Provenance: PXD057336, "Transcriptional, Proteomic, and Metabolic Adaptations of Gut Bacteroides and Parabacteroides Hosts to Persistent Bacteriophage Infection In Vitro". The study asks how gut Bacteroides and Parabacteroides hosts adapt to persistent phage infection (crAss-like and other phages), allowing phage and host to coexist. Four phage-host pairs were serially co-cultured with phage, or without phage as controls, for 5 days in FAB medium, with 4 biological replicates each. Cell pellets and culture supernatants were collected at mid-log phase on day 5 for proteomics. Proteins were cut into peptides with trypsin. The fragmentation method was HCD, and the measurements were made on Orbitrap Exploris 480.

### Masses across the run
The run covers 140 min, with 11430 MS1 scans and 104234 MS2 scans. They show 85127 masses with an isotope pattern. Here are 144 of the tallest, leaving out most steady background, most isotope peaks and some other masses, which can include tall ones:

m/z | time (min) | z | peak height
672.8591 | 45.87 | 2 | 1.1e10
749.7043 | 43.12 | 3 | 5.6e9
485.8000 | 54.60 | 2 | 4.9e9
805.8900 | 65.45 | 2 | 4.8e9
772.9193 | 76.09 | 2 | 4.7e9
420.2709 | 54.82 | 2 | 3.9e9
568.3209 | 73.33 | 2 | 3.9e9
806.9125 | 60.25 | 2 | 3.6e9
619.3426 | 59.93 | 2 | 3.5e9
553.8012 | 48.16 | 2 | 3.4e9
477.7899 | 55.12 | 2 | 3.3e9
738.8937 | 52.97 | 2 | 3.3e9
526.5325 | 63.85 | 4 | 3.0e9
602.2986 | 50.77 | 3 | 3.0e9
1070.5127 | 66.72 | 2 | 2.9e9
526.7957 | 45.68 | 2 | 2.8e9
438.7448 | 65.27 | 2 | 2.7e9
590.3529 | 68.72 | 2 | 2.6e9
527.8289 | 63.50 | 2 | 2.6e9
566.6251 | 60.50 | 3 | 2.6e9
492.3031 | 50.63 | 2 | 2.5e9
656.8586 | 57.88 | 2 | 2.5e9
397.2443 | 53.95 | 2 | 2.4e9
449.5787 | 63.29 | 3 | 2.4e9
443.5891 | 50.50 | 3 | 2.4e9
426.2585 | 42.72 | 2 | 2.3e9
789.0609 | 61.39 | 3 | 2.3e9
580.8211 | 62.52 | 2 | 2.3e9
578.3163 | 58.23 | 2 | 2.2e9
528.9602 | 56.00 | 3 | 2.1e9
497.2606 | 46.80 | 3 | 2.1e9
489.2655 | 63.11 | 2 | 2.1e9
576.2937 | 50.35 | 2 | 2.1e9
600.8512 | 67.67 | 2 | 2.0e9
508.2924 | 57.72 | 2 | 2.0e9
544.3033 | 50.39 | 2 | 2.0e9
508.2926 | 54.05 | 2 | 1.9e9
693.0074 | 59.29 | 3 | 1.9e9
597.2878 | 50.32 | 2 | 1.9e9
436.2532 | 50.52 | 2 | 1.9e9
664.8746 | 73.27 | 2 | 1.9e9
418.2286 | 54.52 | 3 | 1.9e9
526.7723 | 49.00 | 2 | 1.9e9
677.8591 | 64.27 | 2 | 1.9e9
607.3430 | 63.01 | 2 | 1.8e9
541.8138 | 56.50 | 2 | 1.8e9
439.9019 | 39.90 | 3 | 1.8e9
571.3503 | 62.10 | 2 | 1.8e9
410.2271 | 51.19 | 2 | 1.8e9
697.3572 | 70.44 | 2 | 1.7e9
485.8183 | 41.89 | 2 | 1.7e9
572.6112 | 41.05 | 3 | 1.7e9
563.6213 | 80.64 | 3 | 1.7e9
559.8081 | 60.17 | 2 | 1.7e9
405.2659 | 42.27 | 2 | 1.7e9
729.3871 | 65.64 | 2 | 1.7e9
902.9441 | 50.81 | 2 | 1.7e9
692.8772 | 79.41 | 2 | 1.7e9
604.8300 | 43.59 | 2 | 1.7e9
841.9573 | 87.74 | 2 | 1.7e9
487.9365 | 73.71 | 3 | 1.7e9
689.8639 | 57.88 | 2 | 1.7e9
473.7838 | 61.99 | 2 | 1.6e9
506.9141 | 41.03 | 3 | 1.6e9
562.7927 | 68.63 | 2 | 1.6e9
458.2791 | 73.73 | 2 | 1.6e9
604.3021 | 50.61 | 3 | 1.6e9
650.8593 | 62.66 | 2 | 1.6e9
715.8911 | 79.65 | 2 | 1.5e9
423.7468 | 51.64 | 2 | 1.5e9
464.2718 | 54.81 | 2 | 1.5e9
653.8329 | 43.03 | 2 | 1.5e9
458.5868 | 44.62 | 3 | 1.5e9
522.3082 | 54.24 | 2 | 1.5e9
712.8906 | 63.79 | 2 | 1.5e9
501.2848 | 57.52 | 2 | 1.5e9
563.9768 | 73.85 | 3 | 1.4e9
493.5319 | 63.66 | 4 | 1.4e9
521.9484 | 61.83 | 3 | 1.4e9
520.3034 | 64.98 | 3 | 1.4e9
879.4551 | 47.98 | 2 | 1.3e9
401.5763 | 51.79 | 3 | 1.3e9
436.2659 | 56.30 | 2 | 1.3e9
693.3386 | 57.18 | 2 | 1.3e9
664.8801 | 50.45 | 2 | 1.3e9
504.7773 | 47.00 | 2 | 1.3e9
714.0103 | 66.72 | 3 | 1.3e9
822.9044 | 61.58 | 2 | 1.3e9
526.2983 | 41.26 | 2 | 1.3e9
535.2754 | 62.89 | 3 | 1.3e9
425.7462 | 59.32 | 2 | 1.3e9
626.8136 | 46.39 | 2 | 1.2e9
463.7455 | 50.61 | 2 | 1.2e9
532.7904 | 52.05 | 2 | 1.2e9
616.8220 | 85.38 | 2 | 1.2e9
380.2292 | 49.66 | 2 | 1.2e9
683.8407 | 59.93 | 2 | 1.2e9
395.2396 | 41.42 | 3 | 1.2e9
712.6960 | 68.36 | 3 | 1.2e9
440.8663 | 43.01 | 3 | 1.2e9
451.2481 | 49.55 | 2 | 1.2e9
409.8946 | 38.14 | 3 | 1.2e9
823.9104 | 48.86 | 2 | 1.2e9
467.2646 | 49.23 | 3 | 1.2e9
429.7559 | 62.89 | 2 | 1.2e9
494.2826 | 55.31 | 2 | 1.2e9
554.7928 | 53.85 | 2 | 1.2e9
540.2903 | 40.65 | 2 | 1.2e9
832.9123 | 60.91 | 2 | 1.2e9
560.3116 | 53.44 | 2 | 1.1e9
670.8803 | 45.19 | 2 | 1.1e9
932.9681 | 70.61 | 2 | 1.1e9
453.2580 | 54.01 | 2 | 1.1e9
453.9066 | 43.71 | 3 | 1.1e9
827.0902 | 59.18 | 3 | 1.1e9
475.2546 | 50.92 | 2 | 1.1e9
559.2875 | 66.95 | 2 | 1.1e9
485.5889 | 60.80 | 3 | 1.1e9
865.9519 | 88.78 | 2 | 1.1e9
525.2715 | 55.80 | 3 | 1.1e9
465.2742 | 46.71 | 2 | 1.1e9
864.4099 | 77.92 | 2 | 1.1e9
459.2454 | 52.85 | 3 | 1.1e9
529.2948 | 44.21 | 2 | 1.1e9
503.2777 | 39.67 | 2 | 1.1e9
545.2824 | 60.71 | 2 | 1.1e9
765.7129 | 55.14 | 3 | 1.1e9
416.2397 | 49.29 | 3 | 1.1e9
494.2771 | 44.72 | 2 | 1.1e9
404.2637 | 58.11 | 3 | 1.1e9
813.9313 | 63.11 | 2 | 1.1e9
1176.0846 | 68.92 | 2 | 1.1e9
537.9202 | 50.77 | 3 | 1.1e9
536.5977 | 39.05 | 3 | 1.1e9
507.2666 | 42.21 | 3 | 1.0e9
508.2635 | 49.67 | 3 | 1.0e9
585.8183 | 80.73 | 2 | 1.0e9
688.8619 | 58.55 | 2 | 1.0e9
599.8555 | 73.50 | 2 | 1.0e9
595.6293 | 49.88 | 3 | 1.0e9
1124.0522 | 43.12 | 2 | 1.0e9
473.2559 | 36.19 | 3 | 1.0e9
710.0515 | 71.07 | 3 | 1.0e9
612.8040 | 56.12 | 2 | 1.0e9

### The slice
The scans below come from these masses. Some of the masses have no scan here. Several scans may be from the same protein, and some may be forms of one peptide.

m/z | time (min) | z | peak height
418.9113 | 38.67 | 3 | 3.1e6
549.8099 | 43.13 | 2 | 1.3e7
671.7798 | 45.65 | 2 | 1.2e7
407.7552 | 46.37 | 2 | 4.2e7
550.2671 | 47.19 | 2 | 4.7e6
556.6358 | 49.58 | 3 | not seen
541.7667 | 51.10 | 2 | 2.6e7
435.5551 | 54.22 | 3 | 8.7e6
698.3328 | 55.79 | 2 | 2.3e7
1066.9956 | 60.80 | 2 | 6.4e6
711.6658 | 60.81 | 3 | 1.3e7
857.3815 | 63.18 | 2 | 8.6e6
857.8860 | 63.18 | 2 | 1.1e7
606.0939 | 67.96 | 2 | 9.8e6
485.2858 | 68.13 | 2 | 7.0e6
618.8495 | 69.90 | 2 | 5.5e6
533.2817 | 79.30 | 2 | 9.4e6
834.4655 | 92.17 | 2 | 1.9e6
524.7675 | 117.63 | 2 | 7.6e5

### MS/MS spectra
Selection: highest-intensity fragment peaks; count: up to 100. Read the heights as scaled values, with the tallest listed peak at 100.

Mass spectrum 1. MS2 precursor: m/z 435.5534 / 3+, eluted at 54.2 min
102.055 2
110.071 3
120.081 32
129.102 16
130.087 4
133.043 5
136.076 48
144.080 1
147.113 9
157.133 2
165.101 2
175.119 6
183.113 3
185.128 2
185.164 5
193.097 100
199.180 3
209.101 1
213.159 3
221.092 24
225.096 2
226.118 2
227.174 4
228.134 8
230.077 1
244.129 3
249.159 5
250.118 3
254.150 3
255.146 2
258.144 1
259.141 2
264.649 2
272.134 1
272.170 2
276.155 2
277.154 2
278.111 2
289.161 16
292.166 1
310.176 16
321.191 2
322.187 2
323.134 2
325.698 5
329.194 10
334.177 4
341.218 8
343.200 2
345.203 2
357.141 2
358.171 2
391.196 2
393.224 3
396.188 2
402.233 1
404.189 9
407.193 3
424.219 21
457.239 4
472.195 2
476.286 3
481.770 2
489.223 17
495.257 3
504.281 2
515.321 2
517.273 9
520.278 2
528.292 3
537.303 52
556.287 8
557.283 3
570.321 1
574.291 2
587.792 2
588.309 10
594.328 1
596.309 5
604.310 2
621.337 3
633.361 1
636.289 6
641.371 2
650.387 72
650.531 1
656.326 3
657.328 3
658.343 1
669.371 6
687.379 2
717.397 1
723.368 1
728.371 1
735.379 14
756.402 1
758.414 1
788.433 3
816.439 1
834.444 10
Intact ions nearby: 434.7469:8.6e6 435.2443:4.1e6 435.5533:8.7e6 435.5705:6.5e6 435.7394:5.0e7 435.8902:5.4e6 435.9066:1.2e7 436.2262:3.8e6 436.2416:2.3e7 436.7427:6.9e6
Fragment annotation: y1 +R = 175.119, y2 +P = 272.170, y3 +G = 329.194, y3(2+) = 165.101, y4 +C(+57.02) = 489.223, y5 +F = 636.289, b2 +LA = 185.128, b3 +H = 322.187, b4 +A = 393.224, b5 +Y = 556.287, b6 +L = 669.371, b7 +F = 816.439, y2-17 = 255.146, y4-17 = 472.195, a2 = 157.133, a5 = 528.292, a6 = 641.371, internal-AYLF = 495.257, imm. H = 110.071, imm. F = 120.081, imm. C(cam) = 133.043, imm. Y = 136.076
Leading candidate: LAHAYLFC(+57.02)GPR
Reliability: fairly high
Apparently also in the isolation window: LNDKVFALDNR (3+), giving b2 = 228.134, y2 = 289.161, y3 = 404.189, y4 = 517.273, b5 = 570.321, y5 = 588.309, b6 = 717.397, y6 = 735.379, b7 = 788.433, y7 = 834.444

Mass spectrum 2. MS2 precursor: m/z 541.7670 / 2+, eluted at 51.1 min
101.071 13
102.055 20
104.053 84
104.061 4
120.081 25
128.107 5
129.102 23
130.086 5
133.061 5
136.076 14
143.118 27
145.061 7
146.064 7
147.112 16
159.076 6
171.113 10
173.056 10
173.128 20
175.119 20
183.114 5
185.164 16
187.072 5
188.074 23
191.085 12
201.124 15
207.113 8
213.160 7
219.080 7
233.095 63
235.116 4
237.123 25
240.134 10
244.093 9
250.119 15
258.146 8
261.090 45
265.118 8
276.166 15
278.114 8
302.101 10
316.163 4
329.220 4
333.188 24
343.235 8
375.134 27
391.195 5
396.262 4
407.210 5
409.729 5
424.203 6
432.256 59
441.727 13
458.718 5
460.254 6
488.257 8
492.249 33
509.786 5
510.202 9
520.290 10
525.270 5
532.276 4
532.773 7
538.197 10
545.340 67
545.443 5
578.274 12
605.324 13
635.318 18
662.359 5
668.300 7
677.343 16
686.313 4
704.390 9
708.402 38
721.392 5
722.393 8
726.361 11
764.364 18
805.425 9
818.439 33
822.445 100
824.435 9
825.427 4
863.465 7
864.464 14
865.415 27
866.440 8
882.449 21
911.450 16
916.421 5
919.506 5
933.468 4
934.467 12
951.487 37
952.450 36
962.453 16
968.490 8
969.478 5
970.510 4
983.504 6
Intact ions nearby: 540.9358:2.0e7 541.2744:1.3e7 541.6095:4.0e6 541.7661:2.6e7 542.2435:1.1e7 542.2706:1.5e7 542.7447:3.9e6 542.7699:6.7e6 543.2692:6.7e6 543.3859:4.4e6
Fragment annotation: y1 +R = 175.119, y3 +SA = 333.188, y4 +V = 432.256, y5 +I = 545.340, y6 +Y = 708.402, y7 +N = 822.445, y8 +E = 951.487, b2 +ME = 261.090, b3 +N = 375.134, b4 +Y = 538.197, y3-17 = 316.163, y7-17 = 805.425, y8-17 = 934.467, a2 = 233.095, a4 = 510.202, internal-SA = 159.076, internal-IV-28 = 185.164, internal-IV = 213.160, internal-EN = 244.093, internal-NY-28 = 250.119, internal-NY = 278.114, internal-NYI = 391.195, imm. E = 102.055, imm. M = 104.053, imm. Y = 136.076
Leading candidate: MENYIVSAR
Reliability: high
Apparently also in the isolation window: GLSFVSQSEK (2+), giving y1 = 147.112, b2 = 171.113, b3 = 258.146, y5 = 578.274, y6 = 677.343, y8 = 911.450

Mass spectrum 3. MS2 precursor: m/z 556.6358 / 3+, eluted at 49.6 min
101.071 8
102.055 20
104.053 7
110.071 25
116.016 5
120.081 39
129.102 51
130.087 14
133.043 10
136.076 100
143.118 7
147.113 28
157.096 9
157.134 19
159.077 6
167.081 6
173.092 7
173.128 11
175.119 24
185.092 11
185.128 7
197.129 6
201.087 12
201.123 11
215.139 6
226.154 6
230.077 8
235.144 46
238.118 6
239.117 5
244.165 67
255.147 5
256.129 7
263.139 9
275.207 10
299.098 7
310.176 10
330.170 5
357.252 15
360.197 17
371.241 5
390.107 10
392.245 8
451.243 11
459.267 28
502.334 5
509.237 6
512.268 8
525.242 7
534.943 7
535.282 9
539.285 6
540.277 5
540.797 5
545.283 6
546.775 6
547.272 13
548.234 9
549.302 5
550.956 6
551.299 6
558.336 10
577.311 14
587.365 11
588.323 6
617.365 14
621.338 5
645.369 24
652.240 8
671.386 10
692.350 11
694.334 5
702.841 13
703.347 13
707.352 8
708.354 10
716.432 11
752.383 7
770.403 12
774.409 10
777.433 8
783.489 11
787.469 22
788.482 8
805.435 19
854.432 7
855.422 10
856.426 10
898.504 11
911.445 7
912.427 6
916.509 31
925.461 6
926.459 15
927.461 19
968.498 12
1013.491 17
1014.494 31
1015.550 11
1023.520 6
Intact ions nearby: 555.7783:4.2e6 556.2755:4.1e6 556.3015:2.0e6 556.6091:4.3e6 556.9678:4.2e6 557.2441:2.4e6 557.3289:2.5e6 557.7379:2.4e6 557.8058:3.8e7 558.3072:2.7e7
Fragment annotation: y1 +R = 175.119, y3 +GQ = 360.197, y4 +V = 459.267, y5 +V = 558.336, y6 +S = 645.369, y7 +E = 774.409, y13(2+) = 770.403, b8 = 1023.520, b8(2+) = 512.268, b9-18(2+) = 546.775, b9-17(2+) = 547.272, prec-17(3+) = 550.956, imm. Q = 101.071, imm. E = 102.055, imm. F = 120.081, imm. Y = 136.076
Leading candidate: KYRPTTFESVVGQR
Reliability: high
Apparently also in the isolation window: YVDNC(+57.02)VEAVDNLKK (3+), giving y1 = 147.113, b2 = 263.139, y2 = 275.207, y4 = 502.334, y5 = 617.365, b5 = 652.240, y6 = 716.432, y7 = 787.469, y8 = 916.509

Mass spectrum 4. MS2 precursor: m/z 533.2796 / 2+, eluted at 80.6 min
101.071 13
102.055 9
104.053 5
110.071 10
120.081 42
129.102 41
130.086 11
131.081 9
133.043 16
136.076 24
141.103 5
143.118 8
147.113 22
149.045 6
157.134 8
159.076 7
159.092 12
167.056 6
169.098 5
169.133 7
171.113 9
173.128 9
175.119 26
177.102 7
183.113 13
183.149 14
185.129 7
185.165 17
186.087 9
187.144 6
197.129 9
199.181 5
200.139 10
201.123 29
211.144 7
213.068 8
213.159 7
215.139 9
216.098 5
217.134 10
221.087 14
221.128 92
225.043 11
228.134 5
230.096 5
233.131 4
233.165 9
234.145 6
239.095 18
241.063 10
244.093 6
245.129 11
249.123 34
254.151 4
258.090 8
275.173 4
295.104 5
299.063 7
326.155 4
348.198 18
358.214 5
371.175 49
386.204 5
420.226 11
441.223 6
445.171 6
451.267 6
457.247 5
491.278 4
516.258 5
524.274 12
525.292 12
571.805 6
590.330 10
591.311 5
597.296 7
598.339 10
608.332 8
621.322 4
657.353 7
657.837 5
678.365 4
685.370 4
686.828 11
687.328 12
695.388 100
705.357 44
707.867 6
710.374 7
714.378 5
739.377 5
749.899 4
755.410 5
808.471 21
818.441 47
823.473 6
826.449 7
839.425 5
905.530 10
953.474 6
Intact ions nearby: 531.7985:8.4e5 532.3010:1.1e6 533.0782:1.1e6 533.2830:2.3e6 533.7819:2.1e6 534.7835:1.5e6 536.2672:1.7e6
Fragment annotation: y1 +R = 175.119, y3 +LY = 451.267, y4 +F = 598.339, y5 +P = 695.388, y5(2+) = 348.198, y6 +L = 808.471, y7 +P = 905.530, b2 +C(+57.02)P = 258.090, b3 +L = 371.175, y5-17 = 678.365, b6-18 = 710.374, a1 = 133.043, a2 = 230.096, prec-18(2+) = 524.274, internal-LPF = 358.214, imm. F = 120.081, imm. Y = 136.076
Leading candidate: C(+57.02)PLPFLYR
Reliability: high

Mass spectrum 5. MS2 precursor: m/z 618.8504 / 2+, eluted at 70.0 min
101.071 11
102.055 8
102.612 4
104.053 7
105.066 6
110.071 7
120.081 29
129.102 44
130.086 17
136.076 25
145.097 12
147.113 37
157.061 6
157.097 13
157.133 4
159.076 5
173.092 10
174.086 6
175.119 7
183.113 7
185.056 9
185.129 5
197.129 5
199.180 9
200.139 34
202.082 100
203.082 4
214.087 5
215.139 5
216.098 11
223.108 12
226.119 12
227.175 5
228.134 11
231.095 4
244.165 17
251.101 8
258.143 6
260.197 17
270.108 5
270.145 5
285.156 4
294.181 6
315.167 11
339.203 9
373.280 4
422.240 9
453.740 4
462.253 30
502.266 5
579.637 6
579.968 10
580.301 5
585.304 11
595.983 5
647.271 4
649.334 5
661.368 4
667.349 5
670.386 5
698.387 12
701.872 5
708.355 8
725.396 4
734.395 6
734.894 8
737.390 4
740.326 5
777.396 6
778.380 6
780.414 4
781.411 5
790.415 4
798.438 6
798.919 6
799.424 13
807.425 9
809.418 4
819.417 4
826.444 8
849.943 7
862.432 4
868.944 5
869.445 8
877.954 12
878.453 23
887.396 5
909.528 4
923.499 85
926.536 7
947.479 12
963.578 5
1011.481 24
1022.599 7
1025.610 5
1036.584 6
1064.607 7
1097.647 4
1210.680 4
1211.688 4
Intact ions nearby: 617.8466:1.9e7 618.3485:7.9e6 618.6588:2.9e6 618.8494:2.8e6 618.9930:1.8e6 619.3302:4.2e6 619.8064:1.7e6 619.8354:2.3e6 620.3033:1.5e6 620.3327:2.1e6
Fragment annotation: -
Leading candidate: no peptide assigned
Some peaks fit a peptide that may have been co-isolated: VGTEEQNAVKDFYIIK (3+), giving y1 = 147.113, b2 = 157.097, b3 = 258.143, y2 = 260.197, y3 = 373.280, y6 = 798.438, y7 = 926.536, y10 = 1210.680

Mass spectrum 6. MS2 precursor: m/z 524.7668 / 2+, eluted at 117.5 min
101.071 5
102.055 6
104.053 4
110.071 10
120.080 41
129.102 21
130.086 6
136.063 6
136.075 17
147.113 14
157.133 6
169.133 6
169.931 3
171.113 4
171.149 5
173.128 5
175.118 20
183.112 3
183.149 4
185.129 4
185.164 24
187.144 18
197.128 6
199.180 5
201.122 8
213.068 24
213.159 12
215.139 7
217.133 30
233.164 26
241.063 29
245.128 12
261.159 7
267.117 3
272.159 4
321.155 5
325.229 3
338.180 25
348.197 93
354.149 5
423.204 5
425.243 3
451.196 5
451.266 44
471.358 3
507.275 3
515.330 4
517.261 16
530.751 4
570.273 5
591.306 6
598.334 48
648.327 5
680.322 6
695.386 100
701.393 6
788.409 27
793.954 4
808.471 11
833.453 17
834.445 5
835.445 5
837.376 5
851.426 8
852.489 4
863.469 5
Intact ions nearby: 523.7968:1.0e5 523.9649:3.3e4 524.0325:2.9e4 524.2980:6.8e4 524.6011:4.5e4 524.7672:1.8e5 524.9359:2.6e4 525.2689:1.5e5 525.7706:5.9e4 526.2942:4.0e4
Relative to scan 4, this peptide measures about 17.03 Da lighter. Recurring here: that scan's y1, y3, y4, y5, y5(2+) and y6. Shifted by that mass: that scan's b2 to 241.063, b3 to 354.149.
Fragment annotation: y1 +R = 175.118, y2 +Y = 338.180, y3 +L = 451.266, y4 +F = 598.334, y5 +P = 695.386, y5(2+) = 348.197, y6 +L = 808.471, b2 +C(+39.99)P = 241.063, b3 +L = 354.149, b4 +P = 451.196, y2-17 = 321.155, a2 = 213.068, a4 = 423.204, internal-PF-28 = 217.133, internal-FL-28 = 233.164, internal-PF = 245.128, internal-FL = 261.159, imm. F = 120.080, imm. Y = 136.075
Leading candidate: C(+39.99)PLPFLYR
Reliability: medium

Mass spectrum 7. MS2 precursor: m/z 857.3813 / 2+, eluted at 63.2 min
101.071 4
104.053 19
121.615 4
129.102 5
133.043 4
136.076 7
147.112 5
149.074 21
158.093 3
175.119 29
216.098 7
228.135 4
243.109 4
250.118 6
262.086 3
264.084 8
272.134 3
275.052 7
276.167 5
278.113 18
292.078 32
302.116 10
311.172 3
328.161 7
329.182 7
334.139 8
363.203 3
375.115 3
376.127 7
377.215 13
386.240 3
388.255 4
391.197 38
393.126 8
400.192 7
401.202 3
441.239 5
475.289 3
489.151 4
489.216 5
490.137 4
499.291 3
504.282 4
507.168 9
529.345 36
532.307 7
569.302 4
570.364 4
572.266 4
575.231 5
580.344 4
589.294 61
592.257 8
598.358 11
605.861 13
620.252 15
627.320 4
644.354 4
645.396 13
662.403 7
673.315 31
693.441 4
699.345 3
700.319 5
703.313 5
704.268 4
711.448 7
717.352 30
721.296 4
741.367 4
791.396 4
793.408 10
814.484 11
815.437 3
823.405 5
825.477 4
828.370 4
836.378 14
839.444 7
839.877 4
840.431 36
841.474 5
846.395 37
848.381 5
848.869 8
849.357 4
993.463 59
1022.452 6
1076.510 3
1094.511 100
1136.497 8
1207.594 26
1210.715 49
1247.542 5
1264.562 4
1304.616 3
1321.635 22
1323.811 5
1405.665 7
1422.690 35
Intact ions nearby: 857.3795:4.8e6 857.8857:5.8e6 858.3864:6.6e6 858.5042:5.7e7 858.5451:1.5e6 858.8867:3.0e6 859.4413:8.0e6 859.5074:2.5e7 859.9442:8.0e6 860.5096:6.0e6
Fragment annotation: y1 +R = 175.119, y2 +T = 276.167, y3 +T = 377.215, y5 +PD = 589.294, y6 +Q = 717.352, y7 +E = 846.395, y8 +F = 993.463, y9 +T = 1094.511, y10 +L = 1207.594, y11 +N = 1321.635, y12 +T = 1422.690, b2 +MC(+57.02) = 292.078, b3 +T = 393.126, b4 +N = 507.168, b5 +L = 620.252, b6 +T = 721.296, y1-17 = 158.093, y5-17 = 572.266, y6-18 = 699.345, y6-17 = 700.319, y11-17 = 1304.616, y12-17 = 1405.665, b3-18 = 375.115, b4-17 = 490.137, b6-17 = 704.268, a2 = 264.084, a5 = 592.257, prec-18(2+) = 848.381, prec-17(2+) = 848.869, internal-TN = 216.098, internal-NL = 228.135, internal-C(+57.02)T = 262.086, internal-TNL-18 = 311.172, internal-TNL = 329.182, internal-C(+57.02)TN = 376.127, imm. Q = 101.071, imm. M = 104.053, imm. C(cam) = 133.043
Leading candidate: MC(+57.02)TNLTFEQPDTTR
Reliability: high

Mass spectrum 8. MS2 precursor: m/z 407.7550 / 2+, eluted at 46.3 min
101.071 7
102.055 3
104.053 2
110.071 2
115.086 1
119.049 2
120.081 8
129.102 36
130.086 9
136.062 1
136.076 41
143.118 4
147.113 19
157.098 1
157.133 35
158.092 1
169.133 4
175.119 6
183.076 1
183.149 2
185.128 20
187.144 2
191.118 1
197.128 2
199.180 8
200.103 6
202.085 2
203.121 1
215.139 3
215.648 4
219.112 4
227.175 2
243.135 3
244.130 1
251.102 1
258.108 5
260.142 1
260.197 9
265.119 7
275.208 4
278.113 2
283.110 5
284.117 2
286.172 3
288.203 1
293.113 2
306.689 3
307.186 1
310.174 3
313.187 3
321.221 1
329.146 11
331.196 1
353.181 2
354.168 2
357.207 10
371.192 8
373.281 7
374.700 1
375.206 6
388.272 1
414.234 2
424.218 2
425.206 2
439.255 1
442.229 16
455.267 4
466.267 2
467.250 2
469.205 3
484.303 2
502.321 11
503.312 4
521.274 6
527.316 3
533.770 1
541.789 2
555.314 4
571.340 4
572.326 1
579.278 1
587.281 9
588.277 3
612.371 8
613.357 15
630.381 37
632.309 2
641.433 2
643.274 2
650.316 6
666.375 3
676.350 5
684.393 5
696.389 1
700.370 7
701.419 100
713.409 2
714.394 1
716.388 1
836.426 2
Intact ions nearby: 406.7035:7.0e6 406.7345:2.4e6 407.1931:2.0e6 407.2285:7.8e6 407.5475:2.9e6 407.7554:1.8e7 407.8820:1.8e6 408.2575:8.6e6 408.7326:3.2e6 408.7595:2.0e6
Fragment annotation: y1 +K = 147.113, y2 +I = 260.197, y3 +L = 373.281, y4 +E = 502.321, y5 +Q = 630.381, y6 +A = 701.419, b2 +IA = 185.128, b3 +Q = 313.187, b4 +E = 442.229, b5 +L = 555.314, y1-18 = 129.102, y1-17 = 130.086, y5-18 = 612.371, y5-17 = 613.357, y5-18(2+) = 306.689, y6-17 = 684.393, b4-18 = 424.218, b4-17 = 425.206, a2 = 157.133, a4 = 414.234, a5 = 527.316, internal-LI-28 = 199.180, internal-AQ = 200.103, internal-EL-28 = 215.139, internal-LI = 227.175, internal-EL = 243.135, internal-QE = 258.108, internal-AQE = 329.146, internal-QEL-18 = 353.181, internal-QEL = 371.192, imm. Q = 101.071, imm. E = 102.055
Leading candidate: IAQELIK
Reliability: low
Lower-ranked matches: LAQELLK, low

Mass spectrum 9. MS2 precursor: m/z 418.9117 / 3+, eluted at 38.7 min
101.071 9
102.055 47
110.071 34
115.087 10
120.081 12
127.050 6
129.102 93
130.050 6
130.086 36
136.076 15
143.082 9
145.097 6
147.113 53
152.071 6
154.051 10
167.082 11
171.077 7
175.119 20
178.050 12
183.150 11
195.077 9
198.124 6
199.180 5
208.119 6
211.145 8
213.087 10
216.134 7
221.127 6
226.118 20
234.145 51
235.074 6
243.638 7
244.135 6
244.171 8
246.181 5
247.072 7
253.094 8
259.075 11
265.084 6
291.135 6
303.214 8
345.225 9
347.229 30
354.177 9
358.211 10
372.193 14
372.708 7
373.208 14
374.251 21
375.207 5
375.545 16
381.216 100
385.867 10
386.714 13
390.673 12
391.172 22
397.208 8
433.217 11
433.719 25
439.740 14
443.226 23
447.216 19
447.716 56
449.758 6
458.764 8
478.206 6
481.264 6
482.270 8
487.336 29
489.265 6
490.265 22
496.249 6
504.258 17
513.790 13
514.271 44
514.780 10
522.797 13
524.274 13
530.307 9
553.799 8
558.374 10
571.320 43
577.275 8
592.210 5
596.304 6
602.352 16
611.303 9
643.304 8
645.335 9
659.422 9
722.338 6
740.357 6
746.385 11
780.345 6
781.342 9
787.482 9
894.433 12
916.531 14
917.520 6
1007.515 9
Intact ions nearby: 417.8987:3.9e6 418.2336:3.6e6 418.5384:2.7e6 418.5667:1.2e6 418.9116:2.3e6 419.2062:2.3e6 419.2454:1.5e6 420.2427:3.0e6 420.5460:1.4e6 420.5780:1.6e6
Fragment annotation: y1 +R = 175.119, y2 +K = 303.214, y3 +A = 374.251, y4 +L = 487.336, y4(2+) = 244.171, y5 +A = 558.374, y6 +T = 659.422, y7 +Q = 787.482, y8 +E = 916.531, y8(2+) = 458.764, y9(2+) +Q = 522.797, y10(2+) +P = 571.320, y10(3+) = 381.216, b2 +LP = 211.145, b5 +QEQ = 596.304, y8-18(2+) = 449.758, y9-18(2+) = 513.790, a2 = 183.150, imm. Q = 101.071, imm. E = 102.055
Leading candidate: LPQEQTALAKR
Reliability: high

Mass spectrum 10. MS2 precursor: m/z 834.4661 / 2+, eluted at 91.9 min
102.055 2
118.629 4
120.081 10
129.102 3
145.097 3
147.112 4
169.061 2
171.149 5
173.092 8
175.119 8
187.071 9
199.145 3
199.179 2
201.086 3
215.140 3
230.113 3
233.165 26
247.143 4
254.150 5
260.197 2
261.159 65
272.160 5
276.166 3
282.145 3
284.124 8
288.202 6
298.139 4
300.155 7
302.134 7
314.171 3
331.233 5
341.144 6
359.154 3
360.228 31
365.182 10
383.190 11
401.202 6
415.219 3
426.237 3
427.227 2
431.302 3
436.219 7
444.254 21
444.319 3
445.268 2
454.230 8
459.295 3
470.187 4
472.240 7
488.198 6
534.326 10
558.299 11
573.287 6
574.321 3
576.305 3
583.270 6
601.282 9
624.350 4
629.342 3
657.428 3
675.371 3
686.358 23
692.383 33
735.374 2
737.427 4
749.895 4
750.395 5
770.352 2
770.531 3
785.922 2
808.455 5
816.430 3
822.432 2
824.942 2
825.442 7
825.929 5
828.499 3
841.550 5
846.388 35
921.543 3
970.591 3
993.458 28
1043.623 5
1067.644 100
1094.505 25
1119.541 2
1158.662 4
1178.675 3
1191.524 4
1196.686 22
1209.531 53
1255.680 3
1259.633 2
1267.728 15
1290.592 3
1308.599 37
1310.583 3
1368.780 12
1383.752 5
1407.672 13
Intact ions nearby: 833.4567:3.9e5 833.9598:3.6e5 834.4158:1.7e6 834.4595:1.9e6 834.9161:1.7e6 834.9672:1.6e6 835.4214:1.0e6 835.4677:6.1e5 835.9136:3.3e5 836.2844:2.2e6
Fragment annotation: y1 +K = 147.112, y2 +L = 260.197, y3 +A = 331.233, y4 +I = 444.319, y6 +NV = 657.428, y8 +AL = 841.550, y9 +E = 970.591, y10 +P = 1067.644, y10(2+) = 534.326, y11 +E = 1196.686, y12 +A = 1267.728, y13 +T = 1368.780, b2 +EG = 187.071, b3 +I = 300.155, b4 +T = 401.202, b5 +A = 472.240, b6 +E = 601.282, y1-18 = 129.102, y11-18 = 1178.675, b2-18 = 169.061, b3-18 = 282.145, b4-18 = 383.190, b5-18 = 454.230, b6-18 = 583.270, a1 = 102.055, a3 = 272.160, a6 = 573.287, internal-TAE-18 = 284.124, internal-AEP = 298.139, internal-TAE = 302.134, internal-EAL = 314.171, internal-ITAE = 415.219
Leading candidate: EGITAEPEALNVIALK
Reliability: high
Apparently also in the isolation window: LFVVDTFC(+57.02)GANPATR (2+), giving y1 = 175.119, b2 = 261.159, y2 = 276.166, b3 = 360.228, y4 = 444.254, b4 = 459.295, y5 = 558.299, b5 = 574.321, b6 = 675.371, y7 = 686.358, y8 = 846.388, y9 = 993.458, y10 = 1094.505, y11 = 1209.531, y12 = 1308.599, y13 = 1407.672

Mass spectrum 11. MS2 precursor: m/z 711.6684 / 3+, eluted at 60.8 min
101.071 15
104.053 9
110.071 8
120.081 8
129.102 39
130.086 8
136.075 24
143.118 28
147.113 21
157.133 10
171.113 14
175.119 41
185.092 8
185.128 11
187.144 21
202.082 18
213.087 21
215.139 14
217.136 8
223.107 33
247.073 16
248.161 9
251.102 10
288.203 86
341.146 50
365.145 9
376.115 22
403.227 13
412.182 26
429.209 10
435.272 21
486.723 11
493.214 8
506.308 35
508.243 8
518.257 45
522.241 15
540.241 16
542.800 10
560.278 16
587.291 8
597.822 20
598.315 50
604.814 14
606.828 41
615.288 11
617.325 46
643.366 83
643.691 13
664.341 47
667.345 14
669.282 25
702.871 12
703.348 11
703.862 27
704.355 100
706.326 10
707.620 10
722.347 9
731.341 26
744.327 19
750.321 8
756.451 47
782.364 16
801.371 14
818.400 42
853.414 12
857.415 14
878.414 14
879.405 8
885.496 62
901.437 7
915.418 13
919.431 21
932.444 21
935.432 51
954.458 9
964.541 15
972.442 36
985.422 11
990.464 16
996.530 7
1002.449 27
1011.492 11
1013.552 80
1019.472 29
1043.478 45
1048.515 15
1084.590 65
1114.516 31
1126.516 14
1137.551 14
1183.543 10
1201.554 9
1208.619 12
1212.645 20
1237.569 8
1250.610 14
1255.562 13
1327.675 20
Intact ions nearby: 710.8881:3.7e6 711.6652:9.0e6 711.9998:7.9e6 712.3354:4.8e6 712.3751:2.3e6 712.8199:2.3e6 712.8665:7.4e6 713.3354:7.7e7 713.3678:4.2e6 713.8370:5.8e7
Fragment annotation: y1 +R = 175.119, y2 +I = 288.203, y3 +D = 403.227, y4 +D = 518.257, y5 +V = 617.325, y6 +S = 704.355, y7 +N = 818.400, y8 +N = 932.444, y9 +S = 1019.472, b2 +SY = 251.102, b3 +N = 365.145, b5 +IH = 615.288, b6 +E = 744.327, b7 +L = 857.415, b7(2+) = 429.209, b8 +D = 972.442, b8(2+) = 486.723, b9 +A = 1043.478, b9(2+) = 522.241, b10 +A = 1114.516, b11 +S = 1201.554, y7-17 = 801.371, y8-17 = 915.418, y9-17 = 1002.449, b11-18 = 1183.543, b14-17(2+) = 750.321, a2 = 223.107, a5 = 587.291, imm. H = 110.071, imm. Y = 136.075
Leading candidate: SYNIHELDAASNNSVDDIR
Reliability: high

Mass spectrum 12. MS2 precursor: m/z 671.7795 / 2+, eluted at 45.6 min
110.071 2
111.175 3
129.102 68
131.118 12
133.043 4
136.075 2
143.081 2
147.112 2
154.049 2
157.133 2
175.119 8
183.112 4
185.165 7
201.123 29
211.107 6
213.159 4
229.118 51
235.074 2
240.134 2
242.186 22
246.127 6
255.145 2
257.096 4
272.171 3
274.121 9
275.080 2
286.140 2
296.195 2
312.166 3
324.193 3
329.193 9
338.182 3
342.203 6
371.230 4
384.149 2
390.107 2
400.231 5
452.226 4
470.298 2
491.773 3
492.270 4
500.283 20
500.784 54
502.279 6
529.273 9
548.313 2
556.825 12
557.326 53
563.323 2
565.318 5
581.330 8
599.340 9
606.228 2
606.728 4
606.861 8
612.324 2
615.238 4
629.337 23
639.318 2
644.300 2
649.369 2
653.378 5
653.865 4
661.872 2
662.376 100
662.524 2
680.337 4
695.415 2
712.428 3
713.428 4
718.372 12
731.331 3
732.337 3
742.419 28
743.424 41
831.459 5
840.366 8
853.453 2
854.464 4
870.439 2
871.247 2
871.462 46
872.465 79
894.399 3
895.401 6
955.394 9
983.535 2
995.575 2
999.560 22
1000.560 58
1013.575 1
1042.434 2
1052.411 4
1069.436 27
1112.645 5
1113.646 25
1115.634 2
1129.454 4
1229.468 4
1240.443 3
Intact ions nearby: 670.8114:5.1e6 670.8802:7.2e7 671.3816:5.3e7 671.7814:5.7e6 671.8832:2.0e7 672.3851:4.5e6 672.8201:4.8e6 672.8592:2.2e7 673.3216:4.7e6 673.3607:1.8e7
Fragment annotation: y1 +R = 175.119, y2 +Y = 338.182, y3 +N = 452.226, y5 +DL = 680.337, y6 +C(+57.02) = 840.366, y7 +D = 955.394, y8 +N = 1069.436, y9 +C(+57.02) = 1229.468, y9(2+) = 615.238, b2 +LC(+57.02) = 274.121, y8-17 = 1052.411, y9-18(2+) = 606.228, y9-17(2+) = 606.728, a2 = 246.127, imm. C(cam) = 133.043, imm. Y = 136.075
Leading candidate: LC(+57.02)NDC(+57.02)DLNYR
Reliability: fairly high
Apparently also in the isolation window: EVIKEIQTAGPR (2+), giving b2 = 229.118, y2 = 272.171, y3 = 329.193, b3 = 342.203, y4 = 400.231, b4 = 470.298, b5 = 599.340, y6 = 629.337, b6 = 712.428, y7 = 742.419, y8 = 871.462, y9 = 999.560, y10 = 1112.645

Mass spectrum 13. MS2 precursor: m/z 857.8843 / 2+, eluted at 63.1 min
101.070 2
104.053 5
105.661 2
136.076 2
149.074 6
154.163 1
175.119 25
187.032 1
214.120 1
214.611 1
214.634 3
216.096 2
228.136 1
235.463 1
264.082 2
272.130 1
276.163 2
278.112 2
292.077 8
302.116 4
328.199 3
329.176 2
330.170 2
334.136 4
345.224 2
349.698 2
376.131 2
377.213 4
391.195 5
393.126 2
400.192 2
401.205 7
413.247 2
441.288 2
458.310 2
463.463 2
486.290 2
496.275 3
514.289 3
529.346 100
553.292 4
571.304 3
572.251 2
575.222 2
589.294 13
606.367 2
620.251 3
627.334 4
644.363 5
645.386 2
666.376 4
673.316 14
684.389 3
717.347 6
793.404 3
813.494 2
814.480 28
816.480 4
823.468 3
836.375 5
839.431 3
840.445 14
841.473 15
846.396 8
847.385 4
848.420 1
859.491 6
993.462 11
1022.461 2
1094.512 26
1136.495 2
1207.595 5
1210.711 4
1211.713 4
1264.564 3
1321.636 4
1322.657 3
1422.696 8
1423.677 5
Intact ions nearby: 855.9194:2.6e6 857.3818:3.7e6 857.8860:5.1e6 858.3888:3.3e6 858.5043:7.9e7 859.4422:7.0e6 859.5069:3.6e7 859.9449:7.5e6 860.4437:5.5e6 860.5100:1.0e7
Fragment annotation: y1 +R = 175.119, y2 +T = 276.163, y3 +T = 377.213, y5 +PD = 589.294, y6 +Q = 717.347, y7 +E = 846.396, y8 +F = 993.462, y9 +T = 1094.512, y10 +L = 1207.595, y11 +N = 1321.636, y12 +T = 1422.696, b2 +MC(+57.02) = 292.077, b3 +T = 393.126, b5 +NL = 620.251, a2 = 264.082, internal-C(+57.02)TN = 376.131, imm. Q = 101.070, imm. M = 104.053
Leading candidate: MC(+57.02)TNLTFEQPDTTR at M+1
Reliability: high

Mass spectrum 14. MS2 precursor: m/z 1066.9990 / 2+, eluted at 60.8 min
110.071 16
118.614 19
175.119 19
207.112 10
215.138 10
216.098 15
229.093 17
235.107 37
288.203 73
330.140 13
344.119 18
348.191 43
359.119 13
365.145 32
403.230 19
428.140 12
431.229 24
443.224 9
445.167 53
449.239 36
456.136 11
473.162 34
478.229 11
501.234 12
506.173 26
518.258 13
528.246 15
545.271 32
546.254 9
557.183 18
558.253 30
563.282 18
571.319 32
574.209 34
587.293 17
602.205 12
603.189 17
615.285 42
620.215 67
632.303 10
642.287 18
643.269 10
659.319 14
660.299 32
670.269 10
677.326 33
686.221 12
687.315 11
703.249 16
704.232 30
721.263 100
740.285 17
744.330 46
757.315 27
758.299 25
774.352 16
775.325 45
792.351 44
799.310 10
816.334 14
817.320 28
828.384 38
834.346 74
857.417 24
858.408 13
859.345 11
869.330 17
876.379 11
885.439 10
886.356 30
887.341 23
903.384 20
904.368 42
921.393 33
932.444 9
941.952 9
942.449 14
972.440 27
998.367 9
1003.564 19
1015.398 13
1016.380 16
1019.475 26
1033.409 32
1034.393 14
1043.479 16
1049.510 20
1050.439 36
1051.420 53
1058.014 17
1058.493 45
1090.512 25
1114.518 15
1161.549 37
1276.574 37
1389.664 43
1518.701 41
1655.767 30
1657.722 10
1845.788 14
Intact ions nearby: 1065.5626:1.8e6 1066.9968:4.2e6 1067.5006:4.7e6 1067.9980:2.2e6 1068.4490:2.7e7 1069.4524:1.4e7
The same neutral mass as scan 11, at another charge and at about the same time. Recurring here: that scan's b9, b10, y1, y2, y3, y4, y8 and y9.
Fragment annotation: y1 +R = 175.119, y2 +I = 288.203, y3 +D = 403.230, y4 +D = 518.258, y8 = 932.444, y9 +S = 1019.475, y10 +A = 1090.512, y11 +A = 1161.549, y12 +D = 1276.574, y13 +L = 1389.664, y14 +E = 1518.701, y15 +H = 1655.767, y15(2+) = 828.384, y17(2+) +NI = 941.952, b3 +SYN = 365.145, b4 +I = 478.229, b5 +H = 615.285, b6 +E = 744.330, b7 +L = 857.417, b8 +D = 972.440, b9 +A = 1043.479, b10 +A = 1114.518, b17 = 1845.788, y4-17 = 501.234, a5 = 587.293, imm. H = 110.071, y17(2+) M+1 = 942.449
Leading candidate: SYNIHELDAASNNSVDDIR
Reliability: high

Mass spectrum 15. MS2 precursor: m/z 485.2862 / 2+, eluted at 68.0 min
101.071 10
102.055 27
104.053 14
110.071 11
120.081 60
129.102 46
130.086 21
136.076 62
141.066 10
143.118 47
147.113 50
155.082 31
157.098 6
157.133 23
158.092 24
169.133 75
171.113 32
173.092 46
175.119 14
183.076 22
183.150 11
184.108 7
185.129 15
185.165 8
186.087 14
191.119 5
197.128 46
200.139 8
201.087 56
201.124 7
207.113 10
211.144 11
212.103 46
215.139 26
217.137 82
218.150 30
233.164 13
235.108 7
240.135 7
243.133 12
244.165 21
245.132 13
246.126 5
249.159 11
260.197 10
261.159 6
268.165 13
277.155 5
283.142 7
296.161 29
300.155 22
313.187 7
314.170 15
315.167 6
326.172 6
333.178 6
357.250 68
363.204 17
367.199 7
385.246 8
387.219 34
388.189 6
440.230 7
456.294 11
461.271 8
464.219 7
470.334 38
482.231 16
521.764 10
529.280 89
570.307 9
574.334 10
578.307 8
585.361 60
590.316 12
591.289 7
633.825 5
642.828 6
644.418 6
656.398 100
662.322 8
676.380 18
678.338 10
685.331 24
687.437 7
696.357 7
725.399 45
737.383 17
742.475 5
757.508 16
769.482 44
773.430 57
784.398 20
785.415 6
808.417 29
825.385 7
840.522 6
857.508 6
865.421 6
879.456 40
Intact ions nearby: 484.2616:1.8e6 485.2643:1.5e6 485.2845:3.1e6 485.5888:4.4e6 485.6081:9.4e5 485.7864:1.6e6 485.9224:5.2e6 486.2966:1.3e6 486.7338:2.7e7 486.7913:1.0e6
Fragment annotation: y1 +K = 147.113, y2 +I = 260.197, y3 +P = 357.250, y4 +L = 470.334, y5 +D = 585.361, y6 +A = 656.398, y7 +L = 769.482, y7(2+) = 385.246, y8 +A = 840.522, b2 +EA = 201.087, b3 +L = 314.170, y1-18 = 129.102, y1-17 = 130.086, b2-18 = 183.076, b3-18 = 296.161, b4-18 = 367.199, a1 = 102.055, a2 = 173.092, internal-DLP = 326.172
Leading candidate: EALADLPIK
Reliability: high
Apparently also in the isolation window: VAELYAAFEKDAK (3+), giving b2 = 171.113, y2 = 218.150, b3 = 300.155, y3 = 333.178, y4 = 461.271, y5 = 590.316, y6 = 737.383, y7 = 808.417, y8 = 879.456

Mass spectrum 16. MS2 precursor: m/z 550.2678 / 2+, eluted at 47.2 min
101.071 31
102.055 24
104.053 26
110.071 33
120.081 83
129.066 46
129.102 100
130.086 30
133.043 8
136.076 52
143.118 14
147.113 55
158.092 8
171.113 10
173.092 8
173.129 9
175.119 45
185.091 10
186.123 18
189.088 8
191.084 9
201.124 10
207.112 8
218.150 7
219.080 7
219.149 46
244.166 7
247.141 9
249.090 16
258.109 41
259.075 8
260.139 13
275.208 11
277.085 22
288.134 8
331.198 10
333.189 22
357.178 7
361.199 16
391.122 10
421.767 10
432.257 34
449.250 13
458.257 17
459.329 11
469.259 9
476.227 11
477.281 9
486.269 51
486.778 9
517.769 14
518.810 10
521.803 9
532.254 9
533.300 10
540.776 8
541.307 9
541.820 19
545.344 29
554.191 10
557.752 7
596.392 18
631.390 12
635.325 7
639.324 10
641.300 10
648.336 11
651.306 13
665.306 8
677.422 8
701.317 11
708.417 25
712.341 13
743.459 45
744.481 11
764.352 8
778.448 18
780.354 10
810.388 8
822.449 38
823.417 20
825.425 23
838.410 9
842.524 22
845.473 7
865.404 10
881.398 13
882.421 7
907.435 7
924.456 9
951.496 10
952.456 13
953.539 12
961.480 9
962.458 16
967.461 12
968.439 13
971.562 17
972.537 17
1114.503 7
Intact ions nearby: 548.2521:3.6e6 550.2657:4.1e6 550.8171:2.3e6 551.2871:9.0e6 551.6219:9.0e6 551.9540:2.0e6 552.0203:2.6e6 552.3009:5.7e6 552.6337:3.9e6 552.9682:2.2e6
Fragment annotation: y1 +R = 175.119, y3 +SA = 333.189, y4 +V = 432.257, y5 +I = 545.344, y6 +Y = 708.417, y7 +N = 822.449, y8 +E = 951.496, b2 +M(+15.99)E = 277.085, b3 +N = 391.122, b4 +Y = 554.191, y1-17 = 158.092, b2-18 = 259.075, a2 = 249.090, prec-64(2+) = 517.769, imm. E = 102.055, imm. M = 104.053, imm. Y = 136.076
Leading candidate: M(+15.99)ENYIVSAR at M+1
Reliability: high

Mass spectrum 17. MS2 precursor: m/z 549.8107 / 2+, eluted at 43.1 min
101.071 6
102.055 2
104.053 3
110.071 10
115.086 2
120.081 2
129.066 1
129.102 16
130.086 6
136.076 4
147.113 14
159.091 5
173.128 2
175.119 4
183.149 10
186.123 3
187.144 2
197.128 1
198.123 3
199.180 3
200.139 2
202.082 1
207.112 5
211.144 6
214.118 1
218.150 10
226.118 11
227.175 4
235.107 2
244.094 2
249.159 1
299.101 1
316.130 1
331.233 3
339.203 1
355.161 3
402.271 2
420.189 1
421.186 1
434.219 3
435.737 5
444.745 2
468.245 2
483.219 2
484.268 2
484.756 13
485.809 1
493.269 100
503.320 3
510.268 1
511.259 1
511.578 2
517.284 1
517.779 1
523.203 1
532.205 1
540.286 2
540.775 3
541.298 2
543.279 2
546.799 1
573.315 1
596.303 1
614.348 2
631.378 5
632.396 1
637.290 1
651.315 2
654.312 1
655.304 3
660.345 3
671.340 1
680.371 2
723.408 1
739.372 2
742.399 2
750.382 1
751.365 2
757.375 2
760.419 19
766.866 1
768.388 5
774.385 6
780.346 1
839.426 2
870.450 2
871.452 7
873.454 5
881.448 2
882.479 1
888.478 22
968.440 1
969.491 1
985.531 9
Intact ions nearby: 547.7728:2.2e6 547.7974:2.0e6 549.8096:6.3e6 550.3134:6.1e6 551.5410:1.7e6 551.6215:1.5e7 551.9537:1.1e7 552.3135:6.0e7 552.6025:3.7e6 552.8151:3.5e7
Compared with scan 9, this peptide measures about 156.11 Da lighter. Shared peaks include that scan's b2 and b5. Moved by the same mass: scan 9's y2 to 147.113 (y1 here), y3 to 218.150 (y2 here), y4 to 331.233 (y3 here), y5 to 402.271 (y4 here), y6 to 503.320 (y5 here).
Fragment annotation: y1 +K = 147.113, y2 +A = 218.150, y3 +L = 331.233, y4 +A = 402.271, y5 +T = 503.320, y6 +Q = 631.378, y7 +E = 760.419, y8 +Q = 888.478, y8(2+) = 444.745, y9 +P = 985.531, y9(2+) = 493.269, b2 +LP = 211.144, b3 +Q = 339.203, b4 +E = 468.245, b5 +Q = 596.303, b7 +TA = 768.388, y1-18 = 129.102, y1-17 = 130.086, y2-18 = 200.139, y6-17 = 614.348, y8-17 = 871.452, y8-18(2+) = 435.737, y9-18(2+) = 484.268, y9-17(2+) = 484.756, b7-18 = 750.382, b7-17 = 751.365, a2 = 183.149, prec-17(2+) = 541.298, internal-PQ-28 = 198.123, internal-PQ = 226.118, internal-PQE = 355.161, internal-PQEQ = 483.219, internal-PQEQTA = 655.304, imm. Q = 101.071, imm. E = 102.055
Leading candidate: LPQEQTALAK
Reliability: high

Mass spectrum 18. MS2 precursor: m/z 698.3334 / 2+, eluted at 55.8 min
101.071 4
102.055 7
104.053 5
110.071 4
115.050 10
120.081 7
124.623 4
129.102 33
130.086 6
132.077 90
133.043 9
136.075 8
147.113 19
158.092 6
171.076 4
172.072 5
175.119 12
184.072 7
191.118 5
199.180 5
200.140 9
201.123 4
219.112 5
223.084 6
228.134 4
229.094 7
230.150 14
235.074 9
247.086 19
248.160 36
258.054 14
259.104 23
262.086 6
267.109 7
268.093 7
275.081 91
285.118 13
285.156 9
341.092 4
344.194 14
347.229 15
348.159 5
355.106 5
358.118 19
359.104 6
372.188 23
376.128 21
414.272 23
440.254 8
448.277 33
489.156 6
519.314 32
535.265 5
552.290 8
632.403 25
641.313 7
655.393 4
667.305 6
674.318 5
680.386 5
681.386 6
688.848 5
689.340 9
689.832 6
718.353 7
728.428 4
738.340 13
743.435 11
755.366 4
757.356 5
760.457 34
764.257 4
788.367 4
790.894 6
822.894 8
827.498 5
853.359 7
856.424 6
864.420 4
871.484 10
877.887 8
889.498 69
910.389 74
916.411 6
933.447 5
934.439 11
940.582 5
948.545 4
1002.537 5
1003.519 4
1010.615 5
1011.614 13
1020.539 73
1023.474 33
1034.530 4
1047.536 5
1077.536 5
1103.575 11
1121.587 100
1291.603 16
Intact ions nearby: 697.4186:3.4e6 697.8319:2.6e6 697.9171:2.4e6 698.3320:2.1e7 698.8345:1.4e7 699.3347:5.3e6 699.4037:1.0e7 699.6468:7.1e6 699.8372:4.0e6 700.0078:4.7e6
Fragment annotation: y1 +K = 147.113, y2 +T = 248.160, y3 +V = 347.229, y4 +T = 448.277, y5 +A = 519.314, y6 +L = 632.403, y7 +Q = 760.457, y8 +E = 889.498, y9 +M = 1020.539, y10 +T = 1121.587, y11(2+) +C(+57.02) = 641.313, b2 +NC(+57.02) = 275.081, b3 +T = 376.128, y1-18 = 129.102, y1-17 = 130.086, y2-18 = 230.150, y7-17 = 743.435, y8-18 = 871.484, y9-18 = 1002.537, y9-17 = 1003.519, y10-18 = 1103.575, y10-18(2+) = 552.290, b2-17 = 258.054, b3-18 = 358.118, b3-17 = 359.104, b4-18 = 489.156, a2 = 247.086, internal-TV = 201.123, internal-C(+57.02)T = 262.086, imm. Q = 101.071, imm. E = 102.055, imm. M = 104.053, imm. C(cam) = 133.043
Leading candidate: NC(+57.02)TMEQLATVTK
Reliability: high
Apparently also in the isolation window: GSNLIGDAAYEER (2+), giving y1 = 175.119, b3 = 259.104, b4 = 372.188, y5 = 667.305, y6 = 738.340, y8 = 910.389, y9 = 1023.474

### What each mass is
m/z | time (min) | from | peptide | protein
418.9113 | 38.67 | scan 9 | LPQEQTALAKR | DNA polymerase III subunit gamma/tau (A0A6N2XAE0)
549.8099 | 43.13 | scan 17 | LPQEQTALAK | DNA polymerase III subunit gamma/tau (A0A6N2XAE0)
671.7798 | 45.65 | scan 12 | LC(+57.02)NDC(+57.02)DLNYR | DNA polymerase III subunit gamma/tau (A0A6N2XAE0)
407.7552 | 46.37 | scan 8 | IAQELIK (I or L uncertain) | dxr
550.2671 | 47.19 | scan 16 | M(+15.99)ENYIVSAR at M+1 | DNA polymerase III subunit gamma/tau (A0A6N2XAE0)
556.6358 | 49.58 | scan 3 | KYRPTTFESVVGQR | DNA polymerase III subunit gamma/tau (A0A6N2XAE0)
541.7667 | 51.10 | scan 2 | MENYIVSAR | DNA polymerase III subunit gamma/tau (A0A6N2XAE0)
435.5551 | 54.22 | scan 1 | LAHAYLFC(+57.02)GPR | DNA polymerase III subunit gamma/tau (A0A6N2XAE0)
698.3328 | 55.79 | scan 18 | NC(+57.02)TMEQLATVTK | dxr
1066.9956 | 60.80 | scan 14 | SYNIHELDAASNNSVDDIR | DNA polymerase III subunit gamma/tau (A0A6N2XAE0)
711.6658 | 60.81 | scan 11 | SYNIHELDAASNNSVDDIR | DNA polymerase III subunit gamma/tau (A0A6N2XAE0)
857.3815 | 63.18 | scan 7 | MC(+57.02)TNLTFEQPDTTR | dxr
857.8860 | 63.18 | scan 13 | MC(+57.02)TNLTFEQPDTTR at M+1 | dxr
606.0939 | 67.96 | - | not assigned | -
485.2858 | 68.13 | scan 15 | EALADLPIK | dxr
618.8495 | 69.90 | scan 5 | not assigned | -
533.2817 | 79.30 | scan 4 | C(+57.02)PLPFLYR | DNA polymerase III subunit gamma/tau (A0A6N2XAE0)
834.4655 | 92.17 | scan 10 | EGITAEPEALNVIALK | DNA polymerase III subunit gamma/tau (A0A6N2XAE0)
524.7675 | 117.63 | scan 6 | C(+39.99)PLPFLYR (uncertain) | DNA polymerase III subunit gamma/tau (A0A6N2XAE0), if the peptide is right

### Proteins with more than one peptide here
- Scans 1, 2, 3, 4, 9, 10, 11, 12, 14, 16 and 17: 9 peptides of DNA polymerase III subunit gamma/tau (dnaX_2, A0A6N2XAE0, Bacteroides intestinalis). These scans cover residues 1-23, 38-48, 89-107, 196-211, 323-330, 334-343 and 516-526 of its 617 residues. Scan 6 may belong here too.
- Scans 7, 8, 13, 15 and 18: 4 peptides of 1-deoxy-D-xylulose 5-phosphate reductoisomerase (dxr, A0A6N2QX16, Bacteroides intestinalis). These scans cover residues 68-76, 181-192, 290-303 and 377-383 of its 383 residues.